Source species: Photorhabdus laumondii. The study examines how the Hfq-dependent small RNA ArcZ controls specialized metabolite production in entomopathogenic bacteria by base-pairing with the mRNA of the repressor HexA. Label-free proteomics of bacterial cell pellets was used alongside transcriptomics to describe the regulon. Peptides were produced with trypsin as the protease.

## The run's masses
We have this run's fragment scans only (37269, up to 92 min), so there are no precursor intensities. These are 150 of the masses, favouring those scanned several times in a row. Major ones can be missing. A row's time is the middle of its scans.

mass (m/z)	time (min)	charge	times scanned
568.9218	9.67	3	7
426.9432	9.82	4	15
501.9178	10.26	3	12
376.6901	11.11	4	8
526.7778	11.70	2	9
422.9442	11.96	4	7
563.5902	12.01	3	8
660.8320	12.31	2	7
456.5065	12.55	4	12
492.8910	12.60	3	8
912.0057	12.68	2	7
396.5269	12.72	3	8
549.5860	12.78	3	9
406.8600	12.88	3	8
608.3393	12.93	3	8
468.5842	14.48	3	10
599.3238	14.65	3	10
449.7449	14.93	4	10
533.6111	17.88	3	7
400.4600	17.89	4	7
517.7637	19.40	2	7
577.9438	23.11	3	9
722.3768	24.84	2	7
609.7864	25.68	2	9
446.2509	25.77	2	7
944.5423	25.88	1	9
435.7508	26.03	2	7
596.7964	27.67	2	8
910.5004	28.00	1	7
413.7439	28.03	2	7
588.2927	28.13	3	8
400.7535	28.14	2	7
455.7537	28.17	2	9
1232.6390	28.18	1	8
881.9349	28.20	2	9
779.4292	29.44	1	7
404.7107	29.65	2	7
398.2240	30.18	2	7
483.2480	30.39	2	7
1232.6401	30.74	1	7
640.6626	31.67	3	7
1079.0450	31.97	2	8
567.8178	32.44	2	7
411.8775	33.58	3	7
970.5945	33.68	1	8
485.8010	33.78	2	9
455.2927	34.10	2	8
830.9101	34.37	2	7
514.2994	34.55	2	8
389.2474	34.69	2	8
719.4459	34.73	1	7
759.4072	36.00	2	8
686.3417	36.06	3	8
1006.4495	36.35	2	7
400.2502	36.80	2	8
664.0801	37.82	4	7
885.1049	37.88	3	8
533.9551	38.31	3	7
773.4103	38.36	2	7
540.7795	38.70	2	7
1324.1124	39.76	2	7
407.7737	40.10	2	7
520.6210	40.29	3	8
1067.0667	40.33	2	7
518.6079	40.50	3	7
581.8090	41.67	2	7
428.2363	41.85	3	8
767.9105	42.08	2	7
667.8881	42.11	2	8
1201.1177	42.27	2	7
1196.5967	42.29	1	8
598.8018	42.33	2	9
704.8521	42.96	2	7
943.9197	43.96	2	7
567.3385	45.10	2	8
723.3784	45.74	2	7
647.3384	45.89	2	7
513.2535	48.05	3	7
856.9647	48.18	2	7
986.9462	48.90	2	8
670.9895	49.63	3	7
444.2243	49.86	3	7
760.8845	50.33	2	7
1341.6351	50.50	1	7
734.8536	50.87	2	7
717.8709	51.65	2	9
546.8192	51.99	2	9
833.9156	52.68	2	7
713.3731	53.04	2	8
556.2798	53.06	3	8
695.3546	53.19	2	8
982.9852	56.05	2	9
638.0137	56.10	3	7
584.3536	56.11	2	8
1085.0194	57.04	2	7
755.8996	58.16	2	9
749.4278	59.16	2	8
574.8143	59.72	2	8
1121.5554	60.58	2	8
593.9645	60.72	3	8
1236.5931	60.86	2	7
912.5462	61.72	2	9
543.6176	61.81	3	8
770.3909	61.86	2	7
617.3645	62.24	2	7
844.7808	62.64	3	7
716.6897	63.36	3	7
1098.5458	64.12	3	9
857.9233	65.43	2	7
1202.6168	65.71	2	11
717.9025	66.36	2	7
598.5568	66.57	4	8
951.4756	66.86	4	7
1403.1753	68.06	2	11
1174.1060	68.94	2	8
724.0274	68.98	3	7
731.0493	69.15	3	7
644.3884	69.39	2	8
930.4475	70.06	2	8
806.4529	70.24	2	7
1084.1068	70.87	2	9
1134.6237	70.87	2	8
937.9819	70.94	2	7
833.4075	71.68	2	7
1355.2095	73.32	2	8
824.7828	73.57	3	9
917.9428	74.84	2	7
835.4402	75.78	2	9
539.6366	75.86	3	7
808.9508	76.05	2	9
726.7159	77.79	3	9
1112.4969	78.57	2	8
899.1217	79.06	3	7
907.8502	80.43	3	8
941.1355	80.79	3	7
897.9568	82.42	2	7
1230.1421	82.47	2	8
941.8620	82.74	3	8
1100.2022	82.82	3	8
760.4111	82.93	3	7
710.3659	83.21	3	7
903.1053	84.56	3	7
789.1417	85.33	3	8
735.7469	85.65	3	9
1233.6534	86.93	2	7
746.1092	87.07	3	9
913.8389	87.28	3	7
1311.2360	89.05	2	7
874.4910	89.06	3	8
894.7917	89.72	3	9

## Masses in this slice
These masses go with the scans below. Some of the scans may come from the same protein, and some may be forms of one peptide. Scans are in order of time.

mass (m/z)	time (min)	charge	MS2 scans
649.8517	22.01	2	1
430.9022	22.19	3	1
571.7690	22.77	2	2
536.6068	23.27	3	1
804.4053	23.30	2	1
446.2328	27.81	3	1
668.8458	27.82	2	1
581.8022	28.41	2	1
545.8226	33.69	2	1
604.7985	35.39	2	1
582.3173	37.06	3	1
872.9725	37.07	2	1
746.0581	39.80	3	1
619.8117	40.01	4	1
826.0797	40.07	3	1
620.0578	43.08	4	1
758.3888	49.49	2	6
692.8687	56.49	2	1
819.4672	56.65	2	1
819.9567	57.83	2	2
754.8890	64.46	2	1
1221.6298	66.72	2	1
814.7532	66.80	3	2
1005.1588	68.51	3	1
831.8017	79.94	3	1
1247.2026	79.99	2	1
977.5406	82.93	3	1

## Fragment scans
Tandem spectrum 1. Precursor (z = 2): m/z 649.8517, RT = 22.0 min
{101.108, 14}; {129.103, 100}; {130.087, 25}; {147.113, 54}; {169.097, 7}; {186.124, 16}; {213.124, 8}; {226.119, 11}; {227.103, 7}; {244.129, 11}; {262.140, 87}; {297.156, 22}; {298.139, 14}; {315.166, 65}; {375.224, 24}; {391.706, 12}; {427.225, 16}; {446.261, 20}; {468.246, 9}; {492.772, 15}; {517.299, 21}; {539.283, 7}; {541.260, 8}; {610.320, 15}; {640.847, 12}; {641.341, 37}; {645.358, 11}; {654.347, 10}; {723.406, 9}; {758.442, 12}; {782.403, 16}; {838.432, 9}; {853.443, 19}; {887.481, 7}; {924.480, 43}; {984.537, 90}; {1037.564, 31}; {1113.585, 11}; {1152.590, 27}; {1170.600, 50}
Likeliest peptide: KGEPELQAAIDK [99%]
From: Transporter substrate-binding domain-containing protein (GPY51_10260, A0A6L9JN91)
Identified fragments: 129.103 y(1)-H2O, 984.537 y(9), 262.140 y(2), 315.166 b(3), 147.113 y(1), 1170.600 y(11), 924.480 b(9), 641.341 p-NH3²⁺, 1037.564 b(10), 1152.590 b(11), 130.087 y(1)-NH3, 375.224 y(3), 297.156 b(3)-H2O, 517.299 y(5), 446.261 y(4), 853.443 b(8), 427.225 b(8)²⁺, 186.124 b(2), 782.403 b(7), 492.772 y(9)²⁺, 610.320 internal PELQAA, 101.108 a(1), 298.139 b(3)-NH3, 758.442 y(7), 391.706 b(7)²⁺, 640.847 p-H2O²⁺, 1113.585 y(10), 244.129 y(2)-H2O, 645.358 y(6), 654.347 b(6), 468.246 internal PELQ, 541.260 b(5), 227.103 internal EP, 169.097 b(2)-NH3, 539.283 internal PELQA, 887.481 y(8)

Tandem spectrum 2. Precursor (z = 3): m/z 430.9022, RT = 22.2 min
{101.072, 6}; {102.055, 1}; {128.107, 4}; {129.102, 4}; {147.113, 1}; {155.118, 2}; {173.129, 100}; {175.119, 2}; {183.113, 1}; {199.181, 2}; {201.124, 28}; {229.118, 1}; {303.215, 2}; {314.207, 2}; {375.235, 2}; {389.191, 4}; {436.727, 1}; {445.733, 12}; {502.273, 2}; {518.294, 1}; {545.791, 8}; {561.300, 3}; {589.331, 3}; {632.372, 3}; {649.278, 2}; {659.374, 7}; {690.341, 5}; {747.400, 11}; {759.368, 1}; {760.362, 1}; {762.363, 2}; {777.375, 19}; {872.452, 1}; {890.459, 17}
Likeliest peptide: TVSILSEEERK [99%]
From: Proline iminopeptidase (pip, A0A6L9JPC1)
Identified fragments: 173.129 a(2), 201.124 b(2), 777.375 y(6), 890.459 y(7), 445.733 y(7)²⁺, 545.791 y(9)²⁺, 690.341 y(5), 129.102 y(1)-H2O, 389.191 y(6)²⁺, 561.300 y(4), 314.207 internal SIL, 502.273 y(8)²⁺, 303.215 y(2), 102.055 imm E, 872.452 y(7)-H2O, 183.113 b(2)-H2O, 759.368 y(6)-H2O, 436.727 y(7)-H2O²⁺, 760.362 y(6)-H2O M+1, 147.113 y(1)

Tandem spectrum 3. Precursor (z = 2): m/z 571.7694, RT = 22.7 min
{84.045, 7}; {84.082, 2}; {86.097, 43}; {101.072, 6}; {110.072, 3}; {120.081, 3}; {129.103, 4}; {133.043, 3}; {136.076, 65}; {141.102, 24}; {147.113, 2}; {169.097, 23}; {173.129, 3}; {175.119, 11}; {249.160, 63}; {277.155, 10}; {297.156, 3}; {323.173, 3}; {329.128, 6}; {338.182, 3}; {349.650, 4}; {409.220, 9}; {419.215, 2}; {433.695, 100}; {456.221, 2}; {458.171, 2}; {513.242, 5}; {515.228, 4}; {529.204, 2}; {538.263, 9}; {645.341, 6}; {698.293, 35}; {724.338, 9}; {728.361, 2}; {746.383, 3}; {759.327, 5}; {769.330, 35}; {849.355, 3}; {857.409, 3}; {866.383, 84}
Likeliest peptide: LYPAC[Carbamidomethyl]EAYR [99%]
From: Proline iminopeptidase (pip, A0A6L9JPC1)
Identified fragments: 433.695 y(7)²⁺, 866.383 y(7), 136.076 imm Y, 249.160 a(2), 86.097 imm L/I, 698.293 y(5), 769.330 y(6), 141.102 internal PA-CO, 169.097 internal PA, 175.119 y(1), 277.155 b(2), 538.263 y(4), 409.220 y(3), 84.045 imm E-H2O, 329.128 internal PAC[Carbamidomethyl], 349.650 y(5)²⁺, 515.228 y(8)²⁺, 338.182 y(2), 849.355 y(7)-NH3, 133.043 imm C(cam), 458.171 internal PAC[Carbamidomethyl]E, 529.204 internal PAC[Carbamidomethyl]EA
Probably mixed in: RPSDGPNIQTPAQMAK, 3+, precursor 570.96. Ions: 147.113 y(1), 456.221 b(4), 513.242 b(5), 645.341 y(6), 724.338 b(7), 746.383 y(7)

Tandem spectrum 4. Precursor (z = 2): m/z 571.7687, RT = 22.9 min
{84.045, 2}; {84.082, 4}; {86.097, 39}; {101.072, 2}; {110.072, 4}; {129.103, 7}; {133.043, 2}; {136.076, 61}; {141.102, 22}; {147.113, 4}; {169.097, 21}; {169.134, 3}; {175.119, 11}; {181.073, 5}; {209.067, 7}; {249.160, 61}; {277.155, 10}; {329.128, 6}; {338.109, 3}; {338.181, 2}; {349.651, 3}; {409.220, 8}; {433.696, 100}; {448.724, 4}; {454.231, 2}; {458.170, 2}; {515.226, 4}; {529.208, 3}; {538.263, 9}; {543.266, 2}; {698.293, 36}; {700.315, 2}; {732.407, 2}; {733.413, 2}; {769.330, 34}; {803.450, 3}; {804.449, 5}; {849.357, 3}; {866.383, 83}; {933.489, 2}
The same precursor as scan 3 and at about the same time. Recurring here: that scan's y(3), y(4), y(5), y(5)²⁺, y(6), y(7), y(7)²⁺ and y(8)²⁺.
Likeliest peptide: LYPAC[Carbamidomethyl]EAYR [99%]
From: Proline iminopeptidase (pip, A0A6L9JPC1)
Identified fragments: 433.696 y(7)²⁺, 866.383 y(7), 249.160 a(2), 136.076 imm Y, 86.097 imm L/I, 698.293 y(5), 769.330 y(6), 141.102 internal PA-CO, 169.097 internal PA, 175.119 y(1), 277.155 b(2), 538.263 y(4), 409.220 y(3), 329.128 internal PAC[Carbamidomethyl], 515.226 y(8)²⁺, 349.651 y(5)²⁺, 529.208 internal PAC[Carbamidomethyl]EA, 849.357 y(7)-NH3, 84.045 imm E-H2O, 458.170 internal PAC[Carbamidomethyl]E, 338.181 y(2), 133.043 imm C(cam)

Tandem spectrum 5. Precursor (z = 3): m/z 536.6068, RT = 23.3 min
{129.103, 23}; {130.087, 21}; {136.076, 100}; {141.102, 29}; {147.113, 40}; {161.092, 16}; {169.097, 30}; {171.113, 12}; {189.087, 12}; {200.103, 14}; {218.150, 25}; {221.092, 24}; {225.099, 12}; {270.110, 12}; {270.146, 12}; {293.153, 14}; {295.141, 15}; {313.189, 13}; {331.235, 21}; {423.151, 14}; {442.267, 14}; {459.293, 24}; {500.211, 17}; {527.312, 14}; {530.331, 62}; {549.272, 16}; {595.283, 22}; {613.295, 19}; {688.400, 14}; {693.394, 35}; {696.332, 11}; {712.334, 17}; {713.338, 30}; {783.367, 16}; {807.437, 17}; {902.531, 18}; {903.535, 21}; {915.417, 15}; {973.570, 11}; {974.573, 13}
Likeliest peptide: TSSHSLTSNYAQLAK [99%]
From: Transporter substrate-binding domain-containing protein (GPY51_10260, A0A6L9JN91)
Identified fragments: 136.076 imm Y, 530.331 y(5), 147.113 y(1), 693.394 y(6), 218.150 y(2), 459.293 y(4), 129.103 y(1)-H2O, 595.283 b(6)-H2O, 130.087 y(1)-NH3, 331.235 y(3), 613.295 b(6), 500.211 b(5), 807.437 y(7), 161.092 a(2), 783.367 b(8)-H2O, 915.417 b(9), 442.267 y(4)-NH3, 200.103 internal AQ, 313.189 internal AQL, 189.087 b(2), 225.099 internal SH, 696.332 b(7)-H2O

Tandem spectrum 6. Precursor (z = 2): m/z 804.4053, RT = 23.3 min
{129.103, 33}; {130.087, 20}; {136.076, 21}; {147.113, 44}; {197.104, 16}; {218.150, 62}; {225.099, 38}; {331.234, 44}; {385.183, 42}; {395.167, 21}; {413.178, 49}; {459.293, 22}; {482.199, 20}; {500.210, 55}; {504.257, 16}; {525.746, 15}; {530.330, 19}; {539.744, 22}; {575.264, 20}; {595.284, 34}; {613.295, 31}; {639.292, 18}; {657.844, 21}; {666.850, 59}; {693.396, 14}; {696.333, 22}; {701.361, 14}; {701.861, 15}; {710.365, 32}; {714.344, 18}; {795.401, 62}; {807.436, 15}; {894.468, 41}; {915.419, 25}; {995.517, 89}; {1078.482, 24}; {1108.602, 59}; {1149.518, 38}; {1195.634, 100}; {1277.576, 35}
Same neutral mass as scan 5, at another charge and at about the same time. The peaks in common include scan 5's b(9), y(1), y(2), y(3), y(4), y(5), y(6) and y(7).
Likeliest peptide: TSSHSLTSNYAQLAK [99%]
From: Transporter substrate-binding domain-containing protein (GPY51_10260, A0A6L9JN91)
Identified fragments: 1195.634 y(11), 995.517 y(9), 218.150 y(2), 795.401 p-H2O²⁺, 1108.602 y(10), 666.850 y(12)²⁺, 500.210 b(5), 413.178 b(4), 147.113 y(1), 331.234 y(3), 385.183 a(4), 894.468 y(8), 225.099 internal SH, 1149.518 b(11), 1277.576 b(12), 595.284 b(6)-H2O, 129.103 y(1)-H2O, 710.365 y(13)²⁺, 613.295 b(6), 915.419 b(9), 1078.482 b(10), 459.293 y(4), 696.333 b(7)-H2O, 539.744 b(10)²⁺, 395.167 b(4)-H2O, 657.844 y(12)-H2O²⁺, 136.076 imm Y, 482.199 b(5)-H2O, 575.264 b(11)²⁺, 130.087 y(1)-NH3, 530.330 y(5), 639.292 b(12)²⁺, 714.344 b(7), 197.104 internal SH-CO, 807.436 y(7), 701.861 y(13)-H2O²⁺ M+1, 701.361 y(13)-H2O²⁺, 693.396 y(6)

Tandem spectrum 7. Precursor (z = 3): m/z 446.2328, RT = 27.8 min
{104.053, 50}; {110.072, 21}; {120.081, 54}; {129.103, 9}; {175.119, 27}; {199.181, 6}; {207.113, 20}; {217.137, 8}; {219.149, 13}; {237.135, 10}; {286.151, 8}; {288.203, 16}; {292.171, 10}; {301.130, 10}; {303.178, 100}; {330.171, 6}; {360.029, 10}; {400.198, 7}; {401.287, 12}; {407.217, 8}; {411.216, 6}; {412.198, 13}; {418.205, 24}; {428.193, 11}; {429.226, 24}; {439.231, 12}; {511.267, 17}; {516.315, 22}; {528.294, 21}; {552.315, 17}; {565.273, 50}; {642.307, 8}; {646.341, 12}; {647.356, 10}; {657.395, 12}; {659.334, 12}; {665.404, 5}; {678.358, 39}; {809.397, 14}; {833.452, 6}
Likeliest peptide: KYHVMLFDQR [99%]
From: Proline iminopeptidase (pip, A0A6L9JPC1)
Identified fragments: 303.178 y(2), 120.081 imm F, 104.053 imm M, 565.273 y(4), 678.358 y(5), 175.119 y(1), 429.226 b(3), 418.205 y(3), 110.072 imm H, 528.294 b(4), 511.267 b(4)-NH3, 809.397 y(6), 412.198 b(3)-NH3, 659.334 b(5), 301.130 internal YH, 237.135 internal HV, 286.151 y(2)-NH3, 642.307 b(5)-NH3, 400.198 y(3)-H2O, 411.216 b(3)-H2O, 330.171 b(5)²⁺

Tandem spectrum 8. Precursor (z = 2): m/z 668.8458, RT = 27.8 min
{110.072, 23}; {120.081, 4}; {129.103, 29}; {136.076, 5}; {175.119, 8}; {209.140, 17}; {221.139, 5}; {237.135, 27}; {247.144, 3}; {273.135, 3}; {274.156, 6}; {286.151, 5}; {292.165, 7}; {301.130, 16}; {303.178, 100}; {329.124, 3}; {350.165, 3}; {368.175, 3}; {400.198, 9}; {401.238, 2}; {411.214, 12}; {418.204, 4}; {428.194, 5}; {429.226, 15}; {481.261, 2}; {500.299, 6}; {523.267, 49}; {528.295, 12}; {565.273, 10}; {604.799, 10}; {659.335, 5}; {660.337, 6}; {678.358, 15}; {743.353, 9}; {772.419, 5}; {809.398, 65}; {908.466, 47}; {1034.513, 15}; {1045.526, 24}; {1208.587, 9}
Same neutral mass as scan 7, at another charge and at about the same time. The peaks in common include that scan's b(4), b(5), y(1), y(2), y(3), y(4), y(5) and y(6).
Likeliest peptide: KYHVMLFDQR [99%]
From: Proline iminopeptidase (pip, A0A6L9JPC1)
Identified fragments: 303.178 y(2), 809.398 y(6), 523.267 y(8)²⁺, 908.466 y(7), 237.135 internal HV, 1045.526 y(8), 110.072 imm H, 209.140 internal HV-CO, 301.130 internal YH, 429.226 b(3), 1034.513 b(8), 678.358 y(5), 528.295 b(4), 411.214 b(3)-H2O, 565.273 y(4), 604.799 y(9)²⁺, 400.198 y(3)-H2O, 1208.587 y(9), 175.119 y(1), 292.165 b(2), 274.156 b(2)-H2O, 660.337 p-NH3²⁺, 500.299 a(4), 659.335 b(5), 136.076 imm Y, 286.151 y(2)-NH3, 772.419 b(6), 120.081 imm F, 418.204 y(3), 368.175 internal HVM, 273.135 internal YH-CO, 481.261 internal HVML

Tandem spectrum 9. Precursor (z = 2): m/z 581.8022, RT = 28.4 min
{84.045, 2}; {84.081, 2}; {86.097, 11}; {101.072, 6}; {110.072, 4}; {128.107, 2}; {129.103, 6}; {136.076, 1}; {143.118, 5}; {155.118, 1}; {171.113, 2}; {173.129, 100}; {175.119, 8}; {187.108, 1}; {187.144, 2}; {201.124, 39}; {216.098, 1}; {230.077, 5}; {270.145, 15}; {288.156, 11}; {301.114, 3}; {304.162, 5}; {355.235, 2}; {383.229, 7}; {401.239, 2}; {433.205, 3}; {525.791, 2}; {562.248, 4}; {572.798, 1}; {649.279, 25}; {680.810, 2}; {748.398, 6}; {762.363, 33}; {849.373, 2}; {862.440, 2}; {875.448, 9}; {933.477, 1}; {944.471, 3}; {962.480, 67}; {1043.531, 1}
Relative to scan 2, the neutral mass is about 128.09 Da lighter. The peaks in common include scan 2's b(2). Shifted by that mass: scan 2's y(2) to 175.119 (y(1) here), y(4) to 433.205 (y(3) here), y(5) to 562.248 (y(4) here), y(6) to 649.279 (y(5) here), y(7) to 762.363 (y(6) here).
Likeliest peptide: TVSILSEEER [99%]
From: Proline iminopeptidase (pip, A0A6L9JPC1)
Identified fragments: 173.129 a(2), 962.480 y(8), 201.124 b(2), 762.363 y(6), 649.279 y(5), 270.145 b(3)-H2O, 86.097 imm L/I, 288.156 b(3), 875.448 y(7), 175.119 y(1), 383.229 b(4)-H2O, 304.162 y(2), 562.248 y(4), 433.205 y(3), 944.471 y(8)-H2O, 401.239 b(4), 84.045 imm E-H2O, 1043.531 y(9)-H2O, 187.108 internal VS, 572.798 p-H2O²⁺

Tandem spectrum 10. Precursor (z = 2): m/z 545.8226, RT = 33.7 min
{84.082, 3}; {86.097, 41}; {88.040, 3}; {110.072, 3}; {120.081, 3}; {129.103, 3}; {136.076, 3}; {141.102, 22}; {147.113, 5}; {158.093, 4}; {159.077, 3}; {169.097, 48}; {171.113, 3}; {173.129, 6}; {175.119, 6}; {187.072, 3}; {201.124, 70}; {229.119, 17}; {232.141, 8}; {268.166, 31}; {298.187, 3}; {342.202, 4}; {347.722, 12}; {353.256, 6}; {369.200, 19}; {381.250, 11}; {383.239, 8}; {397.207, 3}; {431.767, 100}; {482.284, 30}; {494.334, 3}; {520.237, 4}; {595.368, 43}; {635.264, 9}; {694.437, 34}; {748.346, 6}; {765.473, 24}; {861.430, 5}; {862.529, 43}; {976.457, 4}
Likeliest peptide: DIPAVIIHGR [99%]
From: Proline iminopeptidase (pip, A0A6L9JPC1)
Identified fragments: 431.767 y(8)²⁺, 201.124 a(2), 169.097 internal PA, 862.529 y(8), 595.368 y(5), 86.097 imm L/I, 694.437 y(6), 268.166 internal PAV, 482.284 y(4), 765.473 y(7), 141.102 internal PA-CO, 369.200 y(3), 229.119 b(2), 347.722 y(6)²⁺, 381.250 internal IPAV, 232.141 y(2), 383.239 y(7)²⁺, 175.119 y(1), 158.093 y(1)-NH3, 494.334 internal PAVII, 298.187 y(5)²⁺, 110.072 imm H, 88.040 a(1), 397.207 b(4), 171.113 internal AV

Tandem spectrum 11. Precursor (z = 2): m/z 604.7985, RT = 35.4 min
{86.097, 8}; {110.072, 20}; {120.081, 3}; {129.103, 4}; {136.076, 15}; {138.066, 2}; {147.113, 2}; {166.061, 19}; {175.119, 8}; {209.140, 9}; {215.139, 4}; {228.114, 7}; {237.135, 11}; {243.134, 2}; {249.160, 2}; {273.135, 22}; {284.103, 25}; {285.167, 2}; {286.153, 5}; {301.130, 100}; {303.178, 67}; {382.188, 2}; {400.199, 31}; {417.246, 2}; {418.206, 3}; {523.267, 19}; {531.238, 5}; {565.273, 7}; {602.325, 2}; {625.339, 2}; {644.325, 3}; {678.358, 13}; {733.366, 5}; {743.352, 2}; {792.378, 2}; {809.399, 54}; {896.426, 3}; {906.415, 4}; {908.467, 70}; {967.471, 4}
Against scan 7, this peptide measures about 128.09 Da lighter. Shared peaks include that scan's y(1), y(2), y(3), y(4), y(5) and y(6). Shifted by that mass: scan 7's b(3) to 301.130 (b(2) here), b(4) to 400.199 (b(3) here), b(5) to 531.238 (b(4) here).
Likeliest peptide: YHVMLFDQR [99%]
From: Proline iminopeptidase (pip, A0A6L9JPC1)
Identified fragments: 301.130 b(2), 908.467 y(7), 303.178 y(2), 809.399 y(6), 400.199 b(3), 273.135 a(2), 110.072 imm H, 523.267 y(8)²⁺, 136.076 imm Y, 678.358 y(5), 237.135 internal HV, 209.140 internal HV-CO, 86.097 imm L/I, 175.119 y(1), 565.273 y(4), 531.238 b(4), 286.153 y(2)-NH3, 906.415 b(7), 418.206 y(3), 120.081 imm F, 644.325 b(5), 285.167 y(2)-H2O, 382.188 b(3)-H2O, 792.378 y(6)-NH3

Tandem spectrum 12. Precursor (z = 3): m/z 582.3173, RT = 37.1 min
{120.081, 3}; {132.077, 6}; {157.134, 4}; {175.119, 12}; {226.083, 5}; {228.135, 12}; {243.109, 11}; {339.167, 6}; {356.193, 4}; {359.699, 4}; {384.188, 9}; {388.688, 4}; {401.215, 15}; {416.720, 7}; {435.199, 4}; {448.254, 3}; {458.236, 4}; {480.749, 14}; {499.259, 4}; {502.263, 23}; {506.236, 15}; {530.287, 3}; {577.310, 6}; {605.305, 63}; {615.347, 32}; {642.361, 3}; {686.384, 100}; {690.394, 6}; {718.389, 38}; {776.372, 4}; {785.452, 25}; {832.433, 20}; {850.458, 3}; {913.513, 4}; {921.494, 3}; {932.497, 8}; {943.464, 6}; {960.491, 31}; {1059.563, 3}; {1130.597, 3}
Likeliest peptide: RYDAVLNQVAITPER [99%]
From: Transporter substrate-binding domain-containing protein (GPY51_10260, A0A6L9JN91)
Identified fragments: 686.384 y(6), 605.305 b(5), 718.389 b(6), 615.347 y(5), 960.491 b(8), 785.452 y(7), 502.263 y(4), 832.433 b(7), 401.215 y(3), 506.236 b(4), 480.749 b(8)²⁺, 175.119 y(1), 228.135 internal LN, 243.109 internal NQ, 384.188 y(3)-NH3, 932.497 a(8), 416.720 b(7)²⁺, 690.394 a(6), 577.310 a(5), 943.464 b(8)-NH3, 913.513 y(8), 435.199 b(3), 359.699 b(6)²⁺, 356.193 internal LNQ, 1130.597 b(10), 1059.563 b(9), 530.287 b(9)²⁺, 448.254 y(8)-H2O²⁺

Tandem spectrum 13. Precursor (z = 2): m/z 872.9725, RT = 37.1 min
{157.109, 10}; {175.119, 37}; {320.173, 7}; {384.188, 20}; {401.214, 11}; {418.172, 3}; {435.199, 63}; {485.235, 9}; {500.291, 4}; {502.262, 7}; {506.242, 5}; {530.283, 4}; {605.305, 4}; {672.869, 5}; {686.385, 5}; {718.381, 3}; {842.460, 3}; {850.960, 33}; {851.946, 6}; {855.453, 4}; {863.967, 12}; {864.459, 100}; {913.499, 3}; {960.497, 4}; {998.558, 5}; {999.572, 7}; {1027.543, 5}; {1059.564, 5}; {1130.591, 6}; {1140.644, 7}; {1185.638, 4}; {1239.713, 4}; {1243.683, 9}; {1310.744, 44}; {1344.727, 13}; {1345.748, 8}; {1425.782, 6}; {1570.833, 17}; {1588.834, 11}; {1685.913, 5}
Same neutral mass as scan 12, in a different charge state and at about the same time. Shared peaks include scan 12's b(8), b(9), b(9)²⁺, b(10), y(1), y(3), y(4) and y(6).
Likeliest peptide: RYDAVLNQVAITPER [99%]
From: Transporter substrate-binding domain-containing protein (GPY51_10260, A0A6L9JN91)
Identified fragments: 864.459 p-NH3²⁺, 435.199 b(3), 1310.744 y(12), 175.119 y(1), 384.188 y(3)-NH3, 1570.833 b(14), 1344.727 b(12), 863.967 p-H2O²⁺, 401.214 y(3), 1588.834 y(14), 157.109 y(1)-H2O, 1243.683 b(11), 485.235 y(4)-NH3, 1345.748 b(12) M+1, 1140.644 y(10), 320.173 b(2), 502.262 y(4), 1130.591 b(10), 1425.782 y(13), 1027.543 y(9), 686.385 y(6), 1059.564 b(9), 506.242 b(4), 672.869 b(12)²⁺, 1239.713 y(11), 530.283 b(9)²⁺, 605.305 b(5), 960.497 b(8), 718.381 b(6), 418.172 b(3)-NH3

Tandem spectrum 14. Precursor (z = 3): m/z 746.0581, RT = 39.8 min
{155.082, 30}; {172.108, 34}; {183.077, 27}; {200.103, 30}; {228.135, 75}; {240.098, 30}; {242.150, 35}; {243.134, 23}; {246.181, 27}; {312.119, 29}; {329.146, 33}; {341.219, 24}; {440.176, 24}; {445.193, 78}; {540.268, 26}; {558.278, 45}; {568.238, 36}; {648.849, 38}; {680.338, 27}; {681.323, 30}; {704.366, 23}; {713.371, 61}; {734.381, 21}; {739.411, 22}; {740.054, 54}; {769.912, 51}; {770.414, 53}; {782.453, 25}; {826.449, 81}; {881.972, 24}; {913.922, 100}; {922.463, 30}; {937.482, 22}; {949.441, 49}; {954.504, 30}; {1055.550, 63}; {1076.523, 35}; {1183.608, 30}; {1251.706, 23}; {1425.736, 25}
Likeliest peptide: QAEQQLIELQTQSHDLQVK [99%]
From: HlyD family efflux transporter periplasmic adaptor subunit (GPY51_13295, A0A6L9JKC7)
Identified fragments: 826.449 y(7), 228.135 internal QV, 1055.550 y(9), 713.371 y(12)²⁺, 740.054 p-H2O³⁺, 770.414 y(13)²⁺ M+1, 769.912 y(13)²⁺, 648.849 y(11)²⁺, 568.238 b(5)-NH3, 242.150 internal QL, 172.108 a(2), 329.146 b(3), 954.504 y(8), 200.103 b(2), 1183.608 y(10), 681.323 b(6)-NH3, 922.463 b(8)-H2O, 312.119 b(3)-NH3, 680.338 b(6)-H2O, 183.077 b(2)-NH3, 246.181 y(2), 1425.736 y(12), 341.219 internal LQV, 440.176 b(4)-NH3, 881.972 y(15)-NH3²⁺, 243.134 internal IE, 704.366 y(12)-H2O²⁺, 739.411 y(6), 937.482 y(8)-NH3

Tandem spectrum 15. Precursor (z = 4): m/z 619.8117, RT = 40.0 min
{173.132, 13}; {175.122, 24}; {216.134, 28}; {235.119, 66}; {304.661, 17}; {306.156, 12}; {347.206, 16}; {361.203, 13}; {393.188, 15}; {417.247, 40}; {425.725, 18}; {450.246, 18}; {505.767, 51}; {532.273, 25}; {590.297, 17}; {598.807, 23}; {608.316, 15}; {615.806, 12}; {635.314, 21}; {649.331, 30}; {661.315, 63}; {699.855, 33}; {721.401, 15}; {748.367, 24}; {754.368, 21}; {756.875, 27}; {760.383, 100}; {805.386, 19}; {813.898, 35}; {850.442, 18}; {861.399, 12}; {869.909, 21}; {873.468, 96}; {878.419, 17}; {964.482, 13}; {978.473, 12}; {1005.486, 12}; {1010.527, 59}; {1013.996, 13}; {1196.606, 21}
Likeliest peptide: SKPHASLENNTTWHLVEDIER [99%]
From: Proline iminopeptidase (pip, A0A6L9JPC1)
Identified fragments: 760.383 y(6), 873.468 y(7), 235.119 internal PH, 661.315 y(5), 1010.527 y(8), 505.767 y(8)²⁺, 417.247 y(3), 813.898 y(13)²⁺, 699.855 y(11)²⁺, 649.331 y(10)²⁺, 216.134 b(2), 756.875 y(12)²⁺, 532.273 y(4), 748.367 y(12)-NH3²⁺, 598.807 y(9)²⁺, 1196.606 y(9), 754.368 y(19)³⁺, 869.909 y(14)-NH3²⁺, 635.314 internal PHASLE, 805.386 y(13)-NH3²⁺, 425.725 b(8)²⁺, 850.442 b(8), 450.246 b(4), 304.661 b(6)²⁺, 878.419 y(14)²⁺, 590.297 b(11)²⁺, 721.401 b(7), 608.316 b(6), 393.188 internal PHAS, 1013.996 y(17)²⁺, 361.203 b(7)²⁺, 964.482 b(9), 306.156 internal PHA, 1005.486 y(17)-NH3²⁺, 978.473 y(16)²⁺

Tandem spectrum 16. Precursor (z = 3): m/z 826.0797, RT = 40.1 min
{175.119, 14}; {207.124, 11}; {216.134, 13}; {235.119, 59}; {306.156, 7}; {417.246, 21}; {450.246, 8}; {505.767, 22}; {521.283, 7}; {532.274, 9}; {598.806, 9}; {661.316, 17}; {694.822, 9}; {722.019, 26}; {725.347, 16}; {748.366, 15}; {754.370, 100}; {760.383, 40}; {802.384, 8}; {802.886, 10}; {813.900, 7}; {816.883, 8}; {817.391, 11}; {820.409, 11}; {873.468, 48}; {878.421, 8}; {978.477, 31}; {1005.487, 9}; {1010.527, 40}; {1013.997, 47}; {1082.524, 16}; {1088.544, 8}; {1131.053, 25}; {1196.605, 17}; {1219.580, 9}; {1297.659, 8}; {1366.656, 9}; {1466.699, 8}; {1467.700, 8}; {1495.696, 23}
The same neutral mass as scan 15, in a different charge state and at about the same time. Shared peaks include that scan's y(8)²⁺, y(9), y(9)²⁺, y(13)²⁺, y(14)²⁺, y(16)²⁺, y(17)²⁺ and y(19)³⁺.
Likeliest peptide: SKPHASLENNTTWHLVEDIER [99%]
From: Proline iminopeptidase (pip, A0A6L9JPC1)
Identified fragments: 754.370 y(19)³⁺, 235.119 internal PH, 873.468 y(7), 1013.997 y(17)²⁺, 760.383 y(6), 1010.527 y(8), 978.477 y(16)²⁺, 722.019 y(18)³⁺, 1131.053 y(19)²⁺, 505.767 y(8)²⁺, 417.246 y(3), 661.316 y(5), 1196.605 y(9), 725.347 b(13)-NH3²⁺, 1082.524 y(18)²⁺, 748.366 y(12)-NH3²⁺, 175.119 y(1), 216.134 b(2), 820.409 p-NH3³⁺, 207.124 internal PH-CO, 802.886 b(14)²⁺ M+1, 532.274 y(4), 1005.487 y(17)-NH3²⁺, 598.806 y(9)²⁺, 1467.700 b(13) M+1, 1297.659 y(10), 878.421 y(14)²⁺, 802.384 b(14)²⁺, 450.246 b(4), 1466.699 b(13), 306.156 internal PHA, 521.283 b(5), 813.900 y(13)²⁺

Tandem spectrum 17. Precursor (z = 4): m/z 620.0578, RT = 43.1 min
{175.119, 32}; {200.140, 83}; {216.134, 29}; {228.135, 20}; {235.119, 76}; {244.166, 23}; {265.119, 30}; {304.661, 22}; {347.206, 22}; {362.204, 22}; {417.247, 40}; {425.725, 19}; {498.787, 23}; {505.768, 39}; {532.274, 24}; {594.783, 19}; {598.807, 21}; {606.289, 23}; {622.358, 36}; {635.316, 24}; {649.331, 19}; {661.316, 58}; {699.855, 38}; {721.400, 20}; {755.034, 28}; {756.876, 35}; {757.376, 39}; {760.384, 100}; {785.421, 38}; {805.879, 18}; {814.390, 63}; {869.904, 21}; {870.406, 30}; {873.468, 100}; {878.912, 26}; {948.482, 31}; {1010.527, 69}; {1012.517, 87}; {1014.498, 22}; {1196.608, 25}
Likeliest peptide: SKPHASLENN[Deamidated]TTWHLVEDIER [50%]; or SKPHASLEN[Deamidated]NTTWHLVEDIER [50%]
Too few site-determining ions to place the modification firmly.
From: Proline iminopeptidase (pip, A0A6L9JPC1)
Identified fragments (first sequence): 873.468 y(7), 760.384 y(6), 235.119 internal PH, 1010.527 y(8), 814.390 y(13)²⁺, 661.316 y(5), 417.247 y(3), 757.376 y(12)²⁺, 505.768 y(8)²⁺, 699.855 y(11)²⁺, 175.119 y(1), 870.406 y(14)-NH3²⁺, 216.134 b(2), 878.912 y(14)²⁺, 1196.608 y(9), 532.274 y(4), 635.316 internal PHASLE, 304.661 b(6)²⁺, 1014.498 y(17)²⁺, 598.807 y(9)²⁺, 869.904 y(14)-H2O²⁺, 721.400 b(7), 649.331 y(10)²⁺, 425.725 b(8)²⁺, 805.879 y(13)-NH3²⁺

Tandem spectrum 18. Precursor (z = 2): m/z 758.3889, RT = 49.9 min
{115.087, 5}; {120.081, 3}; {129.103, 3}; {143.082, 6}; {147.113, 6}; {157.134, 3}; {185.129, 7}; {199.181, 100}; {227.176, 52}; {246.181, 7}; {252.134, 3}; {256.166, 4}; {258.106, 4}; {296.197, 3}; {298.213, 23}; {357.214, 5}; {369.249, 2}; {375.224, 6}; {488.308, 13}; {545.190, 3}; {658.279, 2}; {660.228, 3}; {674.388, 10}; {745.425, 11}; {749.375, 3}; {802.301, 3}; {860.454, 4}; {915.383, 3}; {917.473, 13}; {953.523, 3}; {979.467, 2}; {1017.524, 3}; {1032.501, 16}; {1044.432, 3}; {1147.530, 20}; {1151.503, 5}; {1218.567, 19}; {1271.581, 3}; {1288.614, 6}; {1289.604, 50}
Likeliest peptide: no peptide assigned

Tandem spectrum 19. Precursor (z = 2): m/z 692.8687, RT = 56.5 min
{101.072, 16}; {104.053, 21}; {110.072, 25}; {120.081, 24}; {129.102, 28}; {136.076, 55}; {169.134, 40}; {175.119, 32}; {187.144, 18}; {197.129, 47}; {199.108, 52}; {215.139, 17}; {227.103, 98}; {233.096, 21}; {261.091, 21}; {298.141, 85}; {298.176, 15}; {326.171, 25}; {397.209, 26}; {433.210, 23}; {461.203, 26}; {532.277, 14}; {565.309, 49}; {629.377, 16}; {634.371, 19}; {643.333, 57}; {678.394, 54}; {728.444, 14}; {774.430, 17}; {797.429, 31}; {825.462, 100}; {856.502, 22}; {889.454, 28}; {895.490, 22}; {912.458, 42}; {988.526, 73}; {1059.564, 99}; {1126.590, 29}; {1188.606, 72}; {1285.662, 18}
Likeliest peptide: VPEAYFIYNLR [99%]
From: HlyD family efflux transporter periplasmic adaptor subunit (GPY51_13295, A0A6L9JKC7)
Identified fragments: 825.462 y(6), 1059.564 y(8), 227.103 internal PE, 298.141 internal PEA, 988.526 y(7), 1188.606 y(9), 643.333 y(10)²⁺, 136.076 imm Y, 678.394 y(5), 199.108 internal PE-CO, 565.309 y(4), 197.129 b(2), 169.134 a(2), 175.119 y(1), 397.209 b(4), 461.203 internal PEAY, 326.171 b(3), 120.081 imm F, 1285.662 y(10), 298.176 a(3)

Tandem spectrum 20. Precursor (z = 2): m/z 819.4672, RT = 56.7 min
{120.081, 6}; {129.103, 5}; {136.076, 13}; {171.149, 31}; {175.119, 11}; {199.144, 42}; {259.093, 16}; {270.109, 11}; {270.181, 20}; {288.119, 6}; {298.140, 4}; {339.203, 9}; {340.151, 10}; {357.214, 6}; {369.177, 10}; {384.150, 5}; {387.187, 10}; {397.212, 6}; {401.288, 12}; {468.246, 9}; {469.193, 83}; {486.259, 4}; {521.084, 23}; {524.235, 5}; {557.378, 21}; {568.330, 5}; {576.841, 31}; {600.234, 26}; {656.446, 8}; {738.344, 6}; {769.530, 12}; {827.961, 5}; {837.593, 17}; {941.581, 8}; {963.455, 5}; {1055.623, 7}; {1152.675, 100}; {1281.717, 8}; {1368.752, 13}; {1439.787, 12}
Likeliest peptide: VVASEPNGDLVGVLIR [99%]
From: Transporter substrate-binding domain-containing protein (GPY51_10260, A0A6L9JN91)
Identified fragments: 1152.675 y(11), 199.144 b(2), 576.841 y(11)²⁺, 171.149 a(2), 557.378 y(5), 270.181 b(3), 1368.752 y(13), 769.530 y(7), 1439.787 y(14), 401.288 y(3), 175.119 y(1), 270.109 internal ASE-H2O, 387.187 internal VASE, 339.203 b(4)-H2O, 468.246 b(5)-H2O, 656.446 y(6), 941.581 y(9), 1281.717 y(12), 1055.623 y(10), 357.214 b(4), 288.119 internal ASE, 568.330 y(11)-NH3²⁺, 384.150 internal PNGD, 486.259 b(5)

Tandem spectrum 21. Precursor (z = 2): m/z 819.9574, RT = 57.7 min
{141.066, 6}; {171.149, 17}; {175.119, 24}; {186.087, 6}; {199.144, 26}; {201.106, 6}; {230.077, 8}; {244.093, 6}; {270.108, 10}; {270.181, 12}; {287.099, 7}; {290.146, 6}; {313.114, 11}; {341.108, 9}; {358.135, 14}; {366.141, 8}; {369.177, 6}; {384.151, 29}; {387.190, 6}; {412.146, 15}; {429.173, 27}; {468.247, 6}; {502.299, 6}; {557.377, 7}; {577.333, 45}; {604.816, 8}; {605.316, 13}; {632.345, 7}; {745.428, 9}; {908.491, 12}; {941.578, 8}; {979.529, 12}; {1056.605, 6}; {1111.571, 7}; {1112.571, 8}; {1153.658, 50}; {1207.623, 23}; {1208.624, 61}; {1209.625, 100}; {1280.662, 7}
Against scan 20, this peptide measures about 0.98 Da heavier. The peaks in common include that scan's b(2), b(3), y(1), y(5) and y(9). Shifted by that mass, divided by the ion's charge: scan 20's y(10) to 1056.605, y(11) to 1153.658, y(11)²⁺ to 577.333.
Likeliest peptide: VVASEPN[Deamidated]GDLVGVLIR [90%]
From: Transporter substrate-binding domain-containing protein (GPY51_10260, A0A6L9JN91)
Identified fragments: 1153.658 y(11), 577.333 y(11)²⁺, 199.144 b(2), 175.119 y(1), 171.149 a(2), 270.181 b(3), 270.108 internal PN[Deamidated]G, 941.578 y(9), 557.377 y(5), 1056.605 y(10), 468.247 b(5)-H2O, 387.190 internal VASE

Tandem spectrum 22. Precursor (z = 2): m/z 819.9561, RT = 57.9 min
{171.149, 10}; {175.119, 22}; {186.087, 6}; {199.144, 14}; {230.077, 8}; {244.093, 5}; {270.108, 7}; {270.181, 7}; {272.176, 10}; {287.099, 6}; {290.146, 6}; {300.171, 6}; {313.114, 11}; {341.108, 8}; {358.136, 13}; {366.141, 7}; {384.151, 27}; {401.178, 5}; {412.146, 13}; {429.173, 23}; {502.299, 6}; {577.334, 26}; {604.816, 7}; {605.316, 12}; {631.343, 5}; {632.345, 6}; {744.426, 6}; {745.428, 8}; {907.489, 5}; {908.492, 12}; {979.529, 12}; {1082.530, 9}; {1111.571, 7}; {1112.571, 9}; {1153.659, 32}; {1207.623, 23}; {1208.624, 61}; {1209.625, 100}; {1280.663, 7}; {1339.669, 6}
The same precursor as scan 21 and at about the same time. Recurring here: that scan's b(2), b(3), y(1), y(11) and y(11)²⁺.
Likeliest peptide: VVASEPN[Deamidated]GDLVGVLIR [65%]; or something else [35%]
From: Transporter substrate-binding domain-containing protein (GPY51_10260, A0A6L9JN91), if the peptide is right
Identified fragments: 1153.659 y(11), 577.334 y(11)²⁺, 175.119 y(1), 199.144 b(2), 171.149 a(2), 1082.530 b(11), 270.108 internal PN[Deamidated]G, 270.181 b(3)

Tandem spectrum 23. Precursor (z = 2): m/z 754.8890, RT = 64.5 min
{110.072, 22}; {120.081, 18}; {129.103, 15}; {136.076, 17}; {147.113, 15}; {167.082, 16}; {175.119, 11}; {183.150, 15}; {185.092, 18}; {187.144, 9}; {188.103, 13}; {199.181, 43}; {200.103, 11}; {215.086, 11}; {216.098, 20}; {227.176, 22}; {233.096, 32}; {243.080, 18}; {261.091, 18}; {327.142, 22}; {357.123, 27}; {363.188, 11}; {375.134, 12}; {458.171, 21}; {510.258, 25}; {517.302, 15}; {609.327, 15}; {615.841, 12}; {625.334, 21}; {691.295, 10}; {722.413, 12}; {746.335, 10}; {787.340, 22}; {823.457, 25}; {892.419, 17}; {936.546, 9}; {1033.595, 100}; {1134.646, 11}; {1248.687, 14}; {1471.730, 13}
Likeliest peptide: EMNTPLTLVFSEK [99%]
From: Ubiquinone biosynthesis accessory factor UbiJ (ubiJ, A0A6L9JP86)
Identified fragments: 1033.595 y(9), 233.096 a(2), 357.123 b(3)-H2O, 510.258 y(4), 823.457 y(7), 458.171 b(4)-H2O, 216.098 internal NT, 120.081 imm F, 243.080 b(2)-H2O, 261.091 b(2), 609.327 y(5), 129.103 y(1)-H2O, 517.302 y(9)²⁺, 147.113 y(1), 1248.687 y(11), 188.103 internal NT-CO, 722.413 y(6), 375.134 b(3), 615.841 y(11)-H2O²⁺, 363.188 y(3), 1134.646 y(10), 936.546 y(8)

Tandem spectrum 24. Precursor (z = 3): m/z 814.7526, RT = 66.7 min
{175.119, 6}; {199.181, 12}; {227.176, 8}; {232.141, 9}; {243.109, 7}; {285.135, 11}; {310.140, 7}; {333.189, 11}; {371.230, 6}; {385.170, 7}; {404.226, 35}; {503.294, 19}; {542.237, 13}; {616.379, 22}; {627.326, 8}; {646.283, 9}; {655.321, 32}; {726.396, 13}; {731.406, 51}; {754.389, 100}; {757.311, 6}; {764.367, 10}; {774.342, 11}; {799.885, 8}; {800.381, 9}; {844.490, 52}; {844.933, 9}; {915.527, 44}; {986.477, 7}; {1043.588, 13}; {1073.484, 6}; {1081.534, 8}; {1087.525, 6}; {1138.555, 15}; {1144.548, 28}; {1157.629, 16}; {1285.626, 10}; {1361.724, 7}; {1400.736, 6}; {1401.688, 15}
Likeliest peptide: HFGAEIVPTEGFNQAIDLVATGR [99%]
From: Transporter substrate-binding domain-containing protein (GPY51_10260, A0A6L9JN91)
Identified fragments: 754.389 b(7), 844.490 y(8), 731.406 y(7), 915.527 y(9), 404.226 y(4), 655.321 b(6), 616.379 y(6), 503.294 y(5), 1157.629 y(11), 1138.555 b(11), 1043.588 y(10), 542.237 b(5), 726.396 a(7), 333.189 y(3), 285.135 b(2), 764.367 b(14)²⁺, 1285.626 b(12), 232.141 y(2), 800.381 b(15)²⁺ M+1, 646.283 internal PTEGFN, 844.933 y(16)²⁺, 799.885 b(15)²⁺, 1081.534 b(10), 627.326 a(6), 385.170 internal PTEG, 243.109 internal NQ, 1361.724 y(13), 175.119 y(1)

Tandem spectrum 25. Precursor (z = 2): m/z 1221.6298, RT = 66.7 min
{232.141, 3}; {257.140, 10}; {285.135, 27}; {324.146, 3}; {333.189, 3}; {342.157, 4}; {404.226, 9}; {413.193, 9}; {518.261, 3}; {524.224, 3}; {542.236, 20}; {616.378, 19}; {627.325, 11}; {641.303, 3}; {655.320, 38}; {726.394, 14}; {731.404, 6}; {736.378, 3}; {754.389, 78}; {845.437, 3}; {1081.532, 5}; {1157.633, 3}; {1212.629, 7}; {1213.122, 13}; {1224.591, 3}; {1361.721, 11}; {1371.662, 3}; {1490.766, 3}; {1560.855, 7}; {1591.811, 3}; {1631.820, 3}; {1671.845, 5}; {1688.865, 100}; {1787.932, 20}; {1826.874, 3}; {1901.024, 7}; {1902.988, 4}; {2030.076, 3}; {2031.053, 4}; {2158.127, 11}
The same neutral mass as scan 24, in a different charge state and at about the same time. Recurring here: scan 24's b(10), y(2), y(3), y(4), y(6), y(7), y(11) and y(13).
Likeliest peptide: HFGAEIVPTEGFNQAIDLVATGR [99%]
From: Transporter substrate-binding domain-containing protein (GPY51_10260, A0A6L9JN91)
Identified fragments: 1688.865 y(16), 754.389 b(7), 655.320 b(6), 285.135 b(2), 542.236 b(5), 1787.932 y(17), 616.378 y(6), 726.394 a(7), 1213.122 p-NH3²⁺, 627.325 a(6), 2158.127 y(21), 1361.721 y(13), 257.140 a(2), 404.226 y(4), 413.193 b(4), 1901.024 y(18), 1212.629 p-H2O²⁺, 731.404 y(7), 1081.532 b(10), 1671.845 y(16)-NH3, 2031.053 y(19) M+1, 342.157 b(3), 2030.076 y(19), 1591.811 y(15), 324.146 b(3)-H2O, 232.141 y(2), 524.224 b(5)-H2O, 1826.874 b(17), 736.378 b(7)-H2O, 1490.766 y(14), 1157.633 y(11), 333.189 y(3)

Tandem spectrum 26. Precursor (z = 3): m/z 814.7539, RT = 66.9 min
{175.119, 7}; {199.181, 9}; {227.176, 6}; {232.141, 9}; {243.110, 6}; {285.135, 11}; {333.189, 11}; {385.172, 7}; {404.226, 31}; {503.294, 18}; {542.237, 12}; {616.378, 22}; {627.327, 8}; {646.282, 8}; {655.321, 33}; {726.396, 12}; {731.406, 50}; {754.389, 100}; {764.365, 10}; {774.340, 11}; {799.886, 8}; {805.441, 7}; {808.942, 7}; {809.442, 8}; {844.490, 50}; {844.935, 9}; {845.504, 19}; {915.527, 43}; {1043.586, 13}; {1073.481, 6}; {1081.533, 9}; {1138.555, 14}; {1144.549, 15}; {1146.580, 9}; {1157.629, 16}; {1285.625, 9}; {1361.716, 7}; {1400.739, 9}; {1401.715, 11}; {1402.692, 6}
The same precursor as scan 24 and at about the same time. Recurring here: scan 24's y(6), y(7), y(8), y(9), y(10), y(11), y(13) and y(16)²⁺.
Likeliest peptide: HFGAEIVPTEGFNQAIDLVATGR [99%]
From: Transporter substrate-binding domain-containing protein (GPY51_10260, A0A6L9JN91)
Identified fragments: 754.389 b(7), 844.490 y(8), 731.406 y(7), 915.527 y(9), 655.321 b(6), 404.226 y(4), 616.378 y(6), 845.504 y(8) M+1, 503.294 y(5), 1157.629 y(11), 1138.555 b(11), 1043.586 y(10), 726.396 a(7), 542.237 b(5), 333.189 y(3), 285.135 b(2), 764.365 b(14)²⁺, 844.935 y(16)²⁺, 1285.625 b(12), 232.141 y(2), 1081.533 b(10), 799.886 b(15)²⁺, 646.282 internal PTEGFN, 627.327 a(6), 175.119 y(1), 1361.716 y(13), 385.172 internal PTEG, 243.110 internal NQ

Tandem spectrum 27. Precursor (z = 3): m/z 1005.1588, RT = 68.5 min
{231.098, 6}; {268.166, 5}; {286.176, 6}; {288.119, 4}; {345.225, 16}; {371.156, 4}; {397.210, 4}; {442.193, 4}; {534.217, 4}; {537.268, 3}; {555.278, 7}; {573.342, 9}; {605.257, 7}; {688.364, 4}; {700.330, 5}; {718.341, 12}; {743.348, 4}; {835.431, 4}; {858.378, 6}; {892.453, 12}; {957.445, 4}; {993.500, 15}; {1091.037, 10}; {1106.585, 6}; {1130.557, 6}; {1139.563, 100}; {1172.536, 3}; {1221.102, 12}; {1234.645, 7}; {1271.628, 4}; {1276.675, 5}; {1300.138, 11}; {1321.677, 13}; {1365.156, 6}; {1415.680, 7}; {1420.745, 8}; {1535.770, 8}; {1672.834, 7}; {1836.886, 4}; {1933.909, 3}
Likeliest peptide: IATEGTYPPFTYHDVSGALTGFDIDIGR [99%]
From: Transporter substrate-binding domain-containing protein (GPY51_10260, A0A6L9JN91)
Identified fragments: 1139.563 y(21)²⁺, 345.225 y(3), 993.500 y(9), 1321.677 y(13), 892.453 y(8), 718.341 b(7)-H2O, 1300.138 y(24)²⁺, 1091.037 y(20)²⁺, 573.342 y(5), 1420.745 y(14), 1535.770 y(15), 1234.645 y(12), 555.278 b(6)-H2O, 1672.834 y(16), 1106.585 y(10), 286.176 b(3), 1130.557 y(21)-H2O²⁺, 231.098 internal TE, 268.166 b(3)-H2O, 288.119 internal TEG, 397.210 b(4)-H2O, 1271.628 y(23)²⁺, 688.364 y(6), 835.431 y(7), 743.348 internal PPFTYH

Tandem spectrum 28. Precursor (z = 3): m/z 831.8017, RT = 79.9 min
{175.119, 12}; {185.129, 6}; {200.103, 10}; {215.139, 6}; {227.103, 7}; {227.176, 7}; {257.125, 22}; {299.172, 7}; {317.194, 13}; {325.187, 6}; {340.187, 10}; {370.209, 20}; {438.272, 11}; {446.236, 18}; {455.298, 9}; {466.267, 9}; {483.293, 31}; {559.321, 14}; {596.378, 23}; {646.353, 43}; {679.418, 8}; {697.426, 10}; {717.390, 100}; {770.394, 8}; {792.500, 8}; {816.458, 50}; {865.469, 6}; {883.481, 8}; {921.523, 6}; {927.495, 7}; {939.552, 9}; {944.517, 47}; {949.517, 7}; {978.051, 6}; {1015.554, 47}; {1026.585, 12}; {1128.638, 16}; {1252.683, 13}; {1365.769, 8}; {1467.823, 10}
Likeliest peptide: AGQLLITLESPELLAQVASLEAAR [99%]
From: HlyD family efflux transporter periplasmic adaptor subunit (GPY51_13295, A0A6L9JKC7)
Identified fragments: 717.390 y(7), 816.458 y(8), 1015.554 y(10), 944.517 y(9), 646.353 y(6), 483.293 b(5), 596.378 b(6), 257.125 b(3), 370.209 b(4), 446.236 y(4), 1128.638 y(11), 559.321 y(5), 317.194 y(3), 1252.683 b(12), 175.119 y(1), 1026.585 b(10), 1467.823 y(14), 340.187 internal PEL, 697.426 b(7), 200.103 internal AQ, 455.298 a(5), 939.552 b(9), 466.267 b(5)-NH3, 1365.769 b(13), 679.418 b(7)-H2O, 792.500 b(8)-H2O, 927.495 y(9)-NH3, 227.176 internal LL, 227.103 internal PE, 299.172 internal GQL, 949.517 y(18)²⁺, 185.129 internal LA, 215.139 internal IT

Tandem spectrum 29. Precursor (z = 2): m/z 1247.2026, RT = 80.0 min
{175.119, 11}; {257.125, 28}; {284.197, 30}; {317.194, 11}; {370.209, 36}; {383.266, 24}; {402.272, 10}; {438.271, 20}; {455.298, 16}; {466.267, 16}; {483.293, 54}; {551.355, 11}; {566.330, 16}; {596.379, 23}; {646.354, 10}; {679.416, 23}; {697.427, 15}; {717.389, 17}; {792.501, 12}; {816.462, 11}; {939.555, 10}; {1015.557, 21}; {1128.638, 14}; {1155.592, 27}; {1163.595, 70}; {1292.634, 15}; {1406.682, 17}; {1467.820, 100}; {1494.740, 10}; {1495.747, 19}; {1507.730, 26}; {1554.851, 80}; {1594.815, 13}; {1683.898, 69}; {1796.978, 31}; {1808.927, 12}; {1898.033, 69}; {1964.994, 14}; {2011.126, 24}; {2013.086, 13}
The same neutral mass as scan 28, in a different charge state and at about the same time. Shared peaks include that scan's y(1), y(3), y(6), y(7), y(8), y(10), y(11) and y(14).
Likeliest peptide: AGQLLITLESPELLAQVASLEAAR [99%]
From: HlyD family efflux transporter periplasmic adaptor subunit (GPY51_13295, A0A6L9JKC7)
Identified fragments: 1467.820 y(14), 1554.851 y(15), 1683.898 y(16), 1898.033 y(18), 483.293 b(5), 370.209 b(4), 1796.978 y(17), 257.125 b(3), 2011.126 y(19), 679.416 b(7)-H2O, 596.379 b(6), 1015.557 y(10), 717.389 y(7), 455.298 a(5), 466.267 b(5)-NH3, 697.427 b(7), 1128.638 y(11), 792.501 b(8)-H2O, 816.462 y(8), 317.194 y(3), 175.119 y(1), 646.354 y(6), 939.555 b(9)

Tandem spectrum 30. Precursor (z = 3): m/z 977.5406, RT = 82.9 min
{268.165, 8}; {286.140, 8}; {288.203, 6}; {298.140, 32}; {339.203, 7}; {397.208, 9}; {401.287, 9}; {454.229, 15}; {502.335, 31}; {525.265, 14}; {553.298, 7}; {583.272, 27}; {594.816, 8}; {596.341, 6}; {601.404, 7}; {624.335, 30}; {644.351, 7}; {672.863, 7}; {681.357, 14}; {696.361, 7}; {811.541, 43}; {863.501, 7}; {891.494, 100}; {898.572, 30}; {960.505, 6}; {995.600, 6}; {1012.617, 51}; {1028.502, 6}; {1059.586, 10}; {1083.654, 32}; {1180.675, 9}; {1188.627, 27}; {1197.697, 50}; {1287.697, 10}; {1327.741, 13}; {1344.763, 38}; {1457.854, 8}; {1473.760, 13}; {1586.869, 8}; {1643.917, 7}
Likeliest peptide: APVAGEVGPIPAEVGELFNANSPLVTLIR [99%]
From: HlyD family efflux transporter periplasmic adaptor subunit (GPY51_13295, A0A6L9JKC7)
Identified fragments: 891.494 b(10), 1012.617 y(9), 1197.697 y(11), 811.541 y(7), 1083.654 y(10), 298.140 internal PAE, 502.335 y(4), 624.335 b(7), 898.572 y(8), 583.272 internal PAEVGE, 1188.627 b(13), 454.229 internal PVAGE, 525.265 b(6), 681.357 b(8), 1327.741 y(12)-NH3, 1473.760 b(16), 1059.586 b(12), 1287.697 b(14), 401.287 y(3), 1180.675 y(11)-NH3, 397.208 internal PAEV, 268.165 b(3), 286.140 internal GEV, 1457.854 y(13), 1643.917 y(15), 863.501 a(10), 553.298 internal PVAGEV, 601.404 y(5), 339.203 b(4), 288.203 y(2), 596.341 a(7)

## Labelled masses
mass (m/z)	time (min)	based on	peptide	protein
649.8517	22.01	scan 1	KGEPELQAAIDK	Transporter substrate-binding domain-containing protein (A0A6L9JN91)
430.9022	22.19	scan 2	TVSILSEEERK	pip
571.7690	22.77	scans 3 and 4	LYPAC[Carbamidomethyl]EAYR	pip
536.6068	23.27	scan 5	TSSHSLTSNYAQLAK	Transporter substrate-binding domain-containing protein (A0A6L9JN91)
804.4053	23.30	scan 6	TSSHSLTSNYAQLAK	Transporter substrate-binding domain-containing protein (A0A6L9JN91)
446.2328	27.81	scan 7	KYHVMLFDQR	pip
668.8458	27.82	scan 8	KYHVMLFDQR	pip
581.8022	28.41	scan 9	TVSILSEEER	pip
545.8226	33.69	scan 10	DIPAVIIHGR	pip
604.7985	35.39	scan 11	YHVMLFDQR	pip
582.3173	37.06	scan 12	RYDAVLNQVAITPER	Transporter substrate-binding domain-containing protein (A0A6L9JN91)
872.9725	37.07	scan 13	RYDAVLNQVAITPER	Transporter substrate-binding domain-containing protein (A0A6L9JN91)
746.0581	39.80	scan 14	QAEQQLIELQTQSHDLQVK	HlyD family efflux transporter periplasmic adaptor subunit (A0A6L9JKC7)
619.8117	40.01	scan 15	SKPHASLENNTTWHLVEDIER	pip
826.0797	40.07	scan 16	SKPHASLENNTTWHLVEDIER	pip
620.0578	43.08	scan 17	SKPHASLENN[Deamidated]TTWHLVEDIER (site uncertain)	pip
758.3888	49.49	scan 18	no label	-
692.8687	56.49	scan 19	VPEAYFIYNLR	HlyD family efflux transporter periplasmic adaptor subunit (A0A6L9JKC7)
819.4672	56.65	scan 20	VVASEPNGDLVGVLIR	Transporter substrate-binding domain-containing protein (A0A6L9JN91)
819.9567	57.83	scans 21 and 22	VVASEPN[Deamidated]GDLVGVLIR	Transporter substrate-binding domain-containing protein (A0A6L9JN91)
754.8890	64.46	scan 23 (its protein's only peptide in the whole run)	EMNTPLTLVFSEK	ubiJ (rests on one peptide)
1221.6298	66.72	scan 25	HFGAEIVPTEGFNQAIDLVATGR	Transporter substrate-binding domain-containing protein (A0A6L9JN91)
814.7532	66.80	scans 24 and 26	HFGAEIVPTEGFNQAIDLVATGR	Transporter substrate-binding domain-containing protein (A0A6L9JN91)
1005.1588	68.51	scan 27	IATEGTYPPFTYHDVSGALTGFDIDIGR	Transporter substrate-binding domain-containing protein (A0A6L9JN91)
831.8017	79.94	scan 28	AGQLLITLESPELLAQVASLEAAR	HlyD family efflux transporter periplasmic adaptor subunit (A0A6L9JKC7)
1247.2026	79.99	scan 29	AGQLLITLESPELLAQVASLEAAR	HlyD family efflux transporter periplasmic adaptor subunit (A0A6L9JKC7)
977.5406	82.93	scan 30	APVAGEVGPIPAEVGELFNANSPLVTLIR	HlyD family efflux transporter periplasmic adaptor subunit (A0A6L9JKC7)

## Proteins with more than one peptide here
- Scans 1, 5, 6, 12, 13, 20, 21, 24, 25, 26 and 27: 6 peptides of Transporter substrate-binding domain-containing protein (GPY51_10260, A0A6L9JN91). These scans cover residues 38-65, 93-107, 143-180 and 205-232 of its 257 residues. Scan 22 may belong here too.
- Scans 2, 3, 4, 7, 8, 9, 10, 11, 15, 16 and 17: 7 peptides of Proline iminopeptidase (pip, A0A6L9JPC1). These scans cover residues 7-15, 63-72, 77-97, 165-175 and 257-266 of its 317 residues.
- Scans 14, 19, 28, 29 and 30: 4 peptides of HlyD family efflux transporter periplasmic adaptor subunit (GPY51_13295, A0A6L9JKC7). These scans cover residues 63-86 and 185-243 of its 323 residues.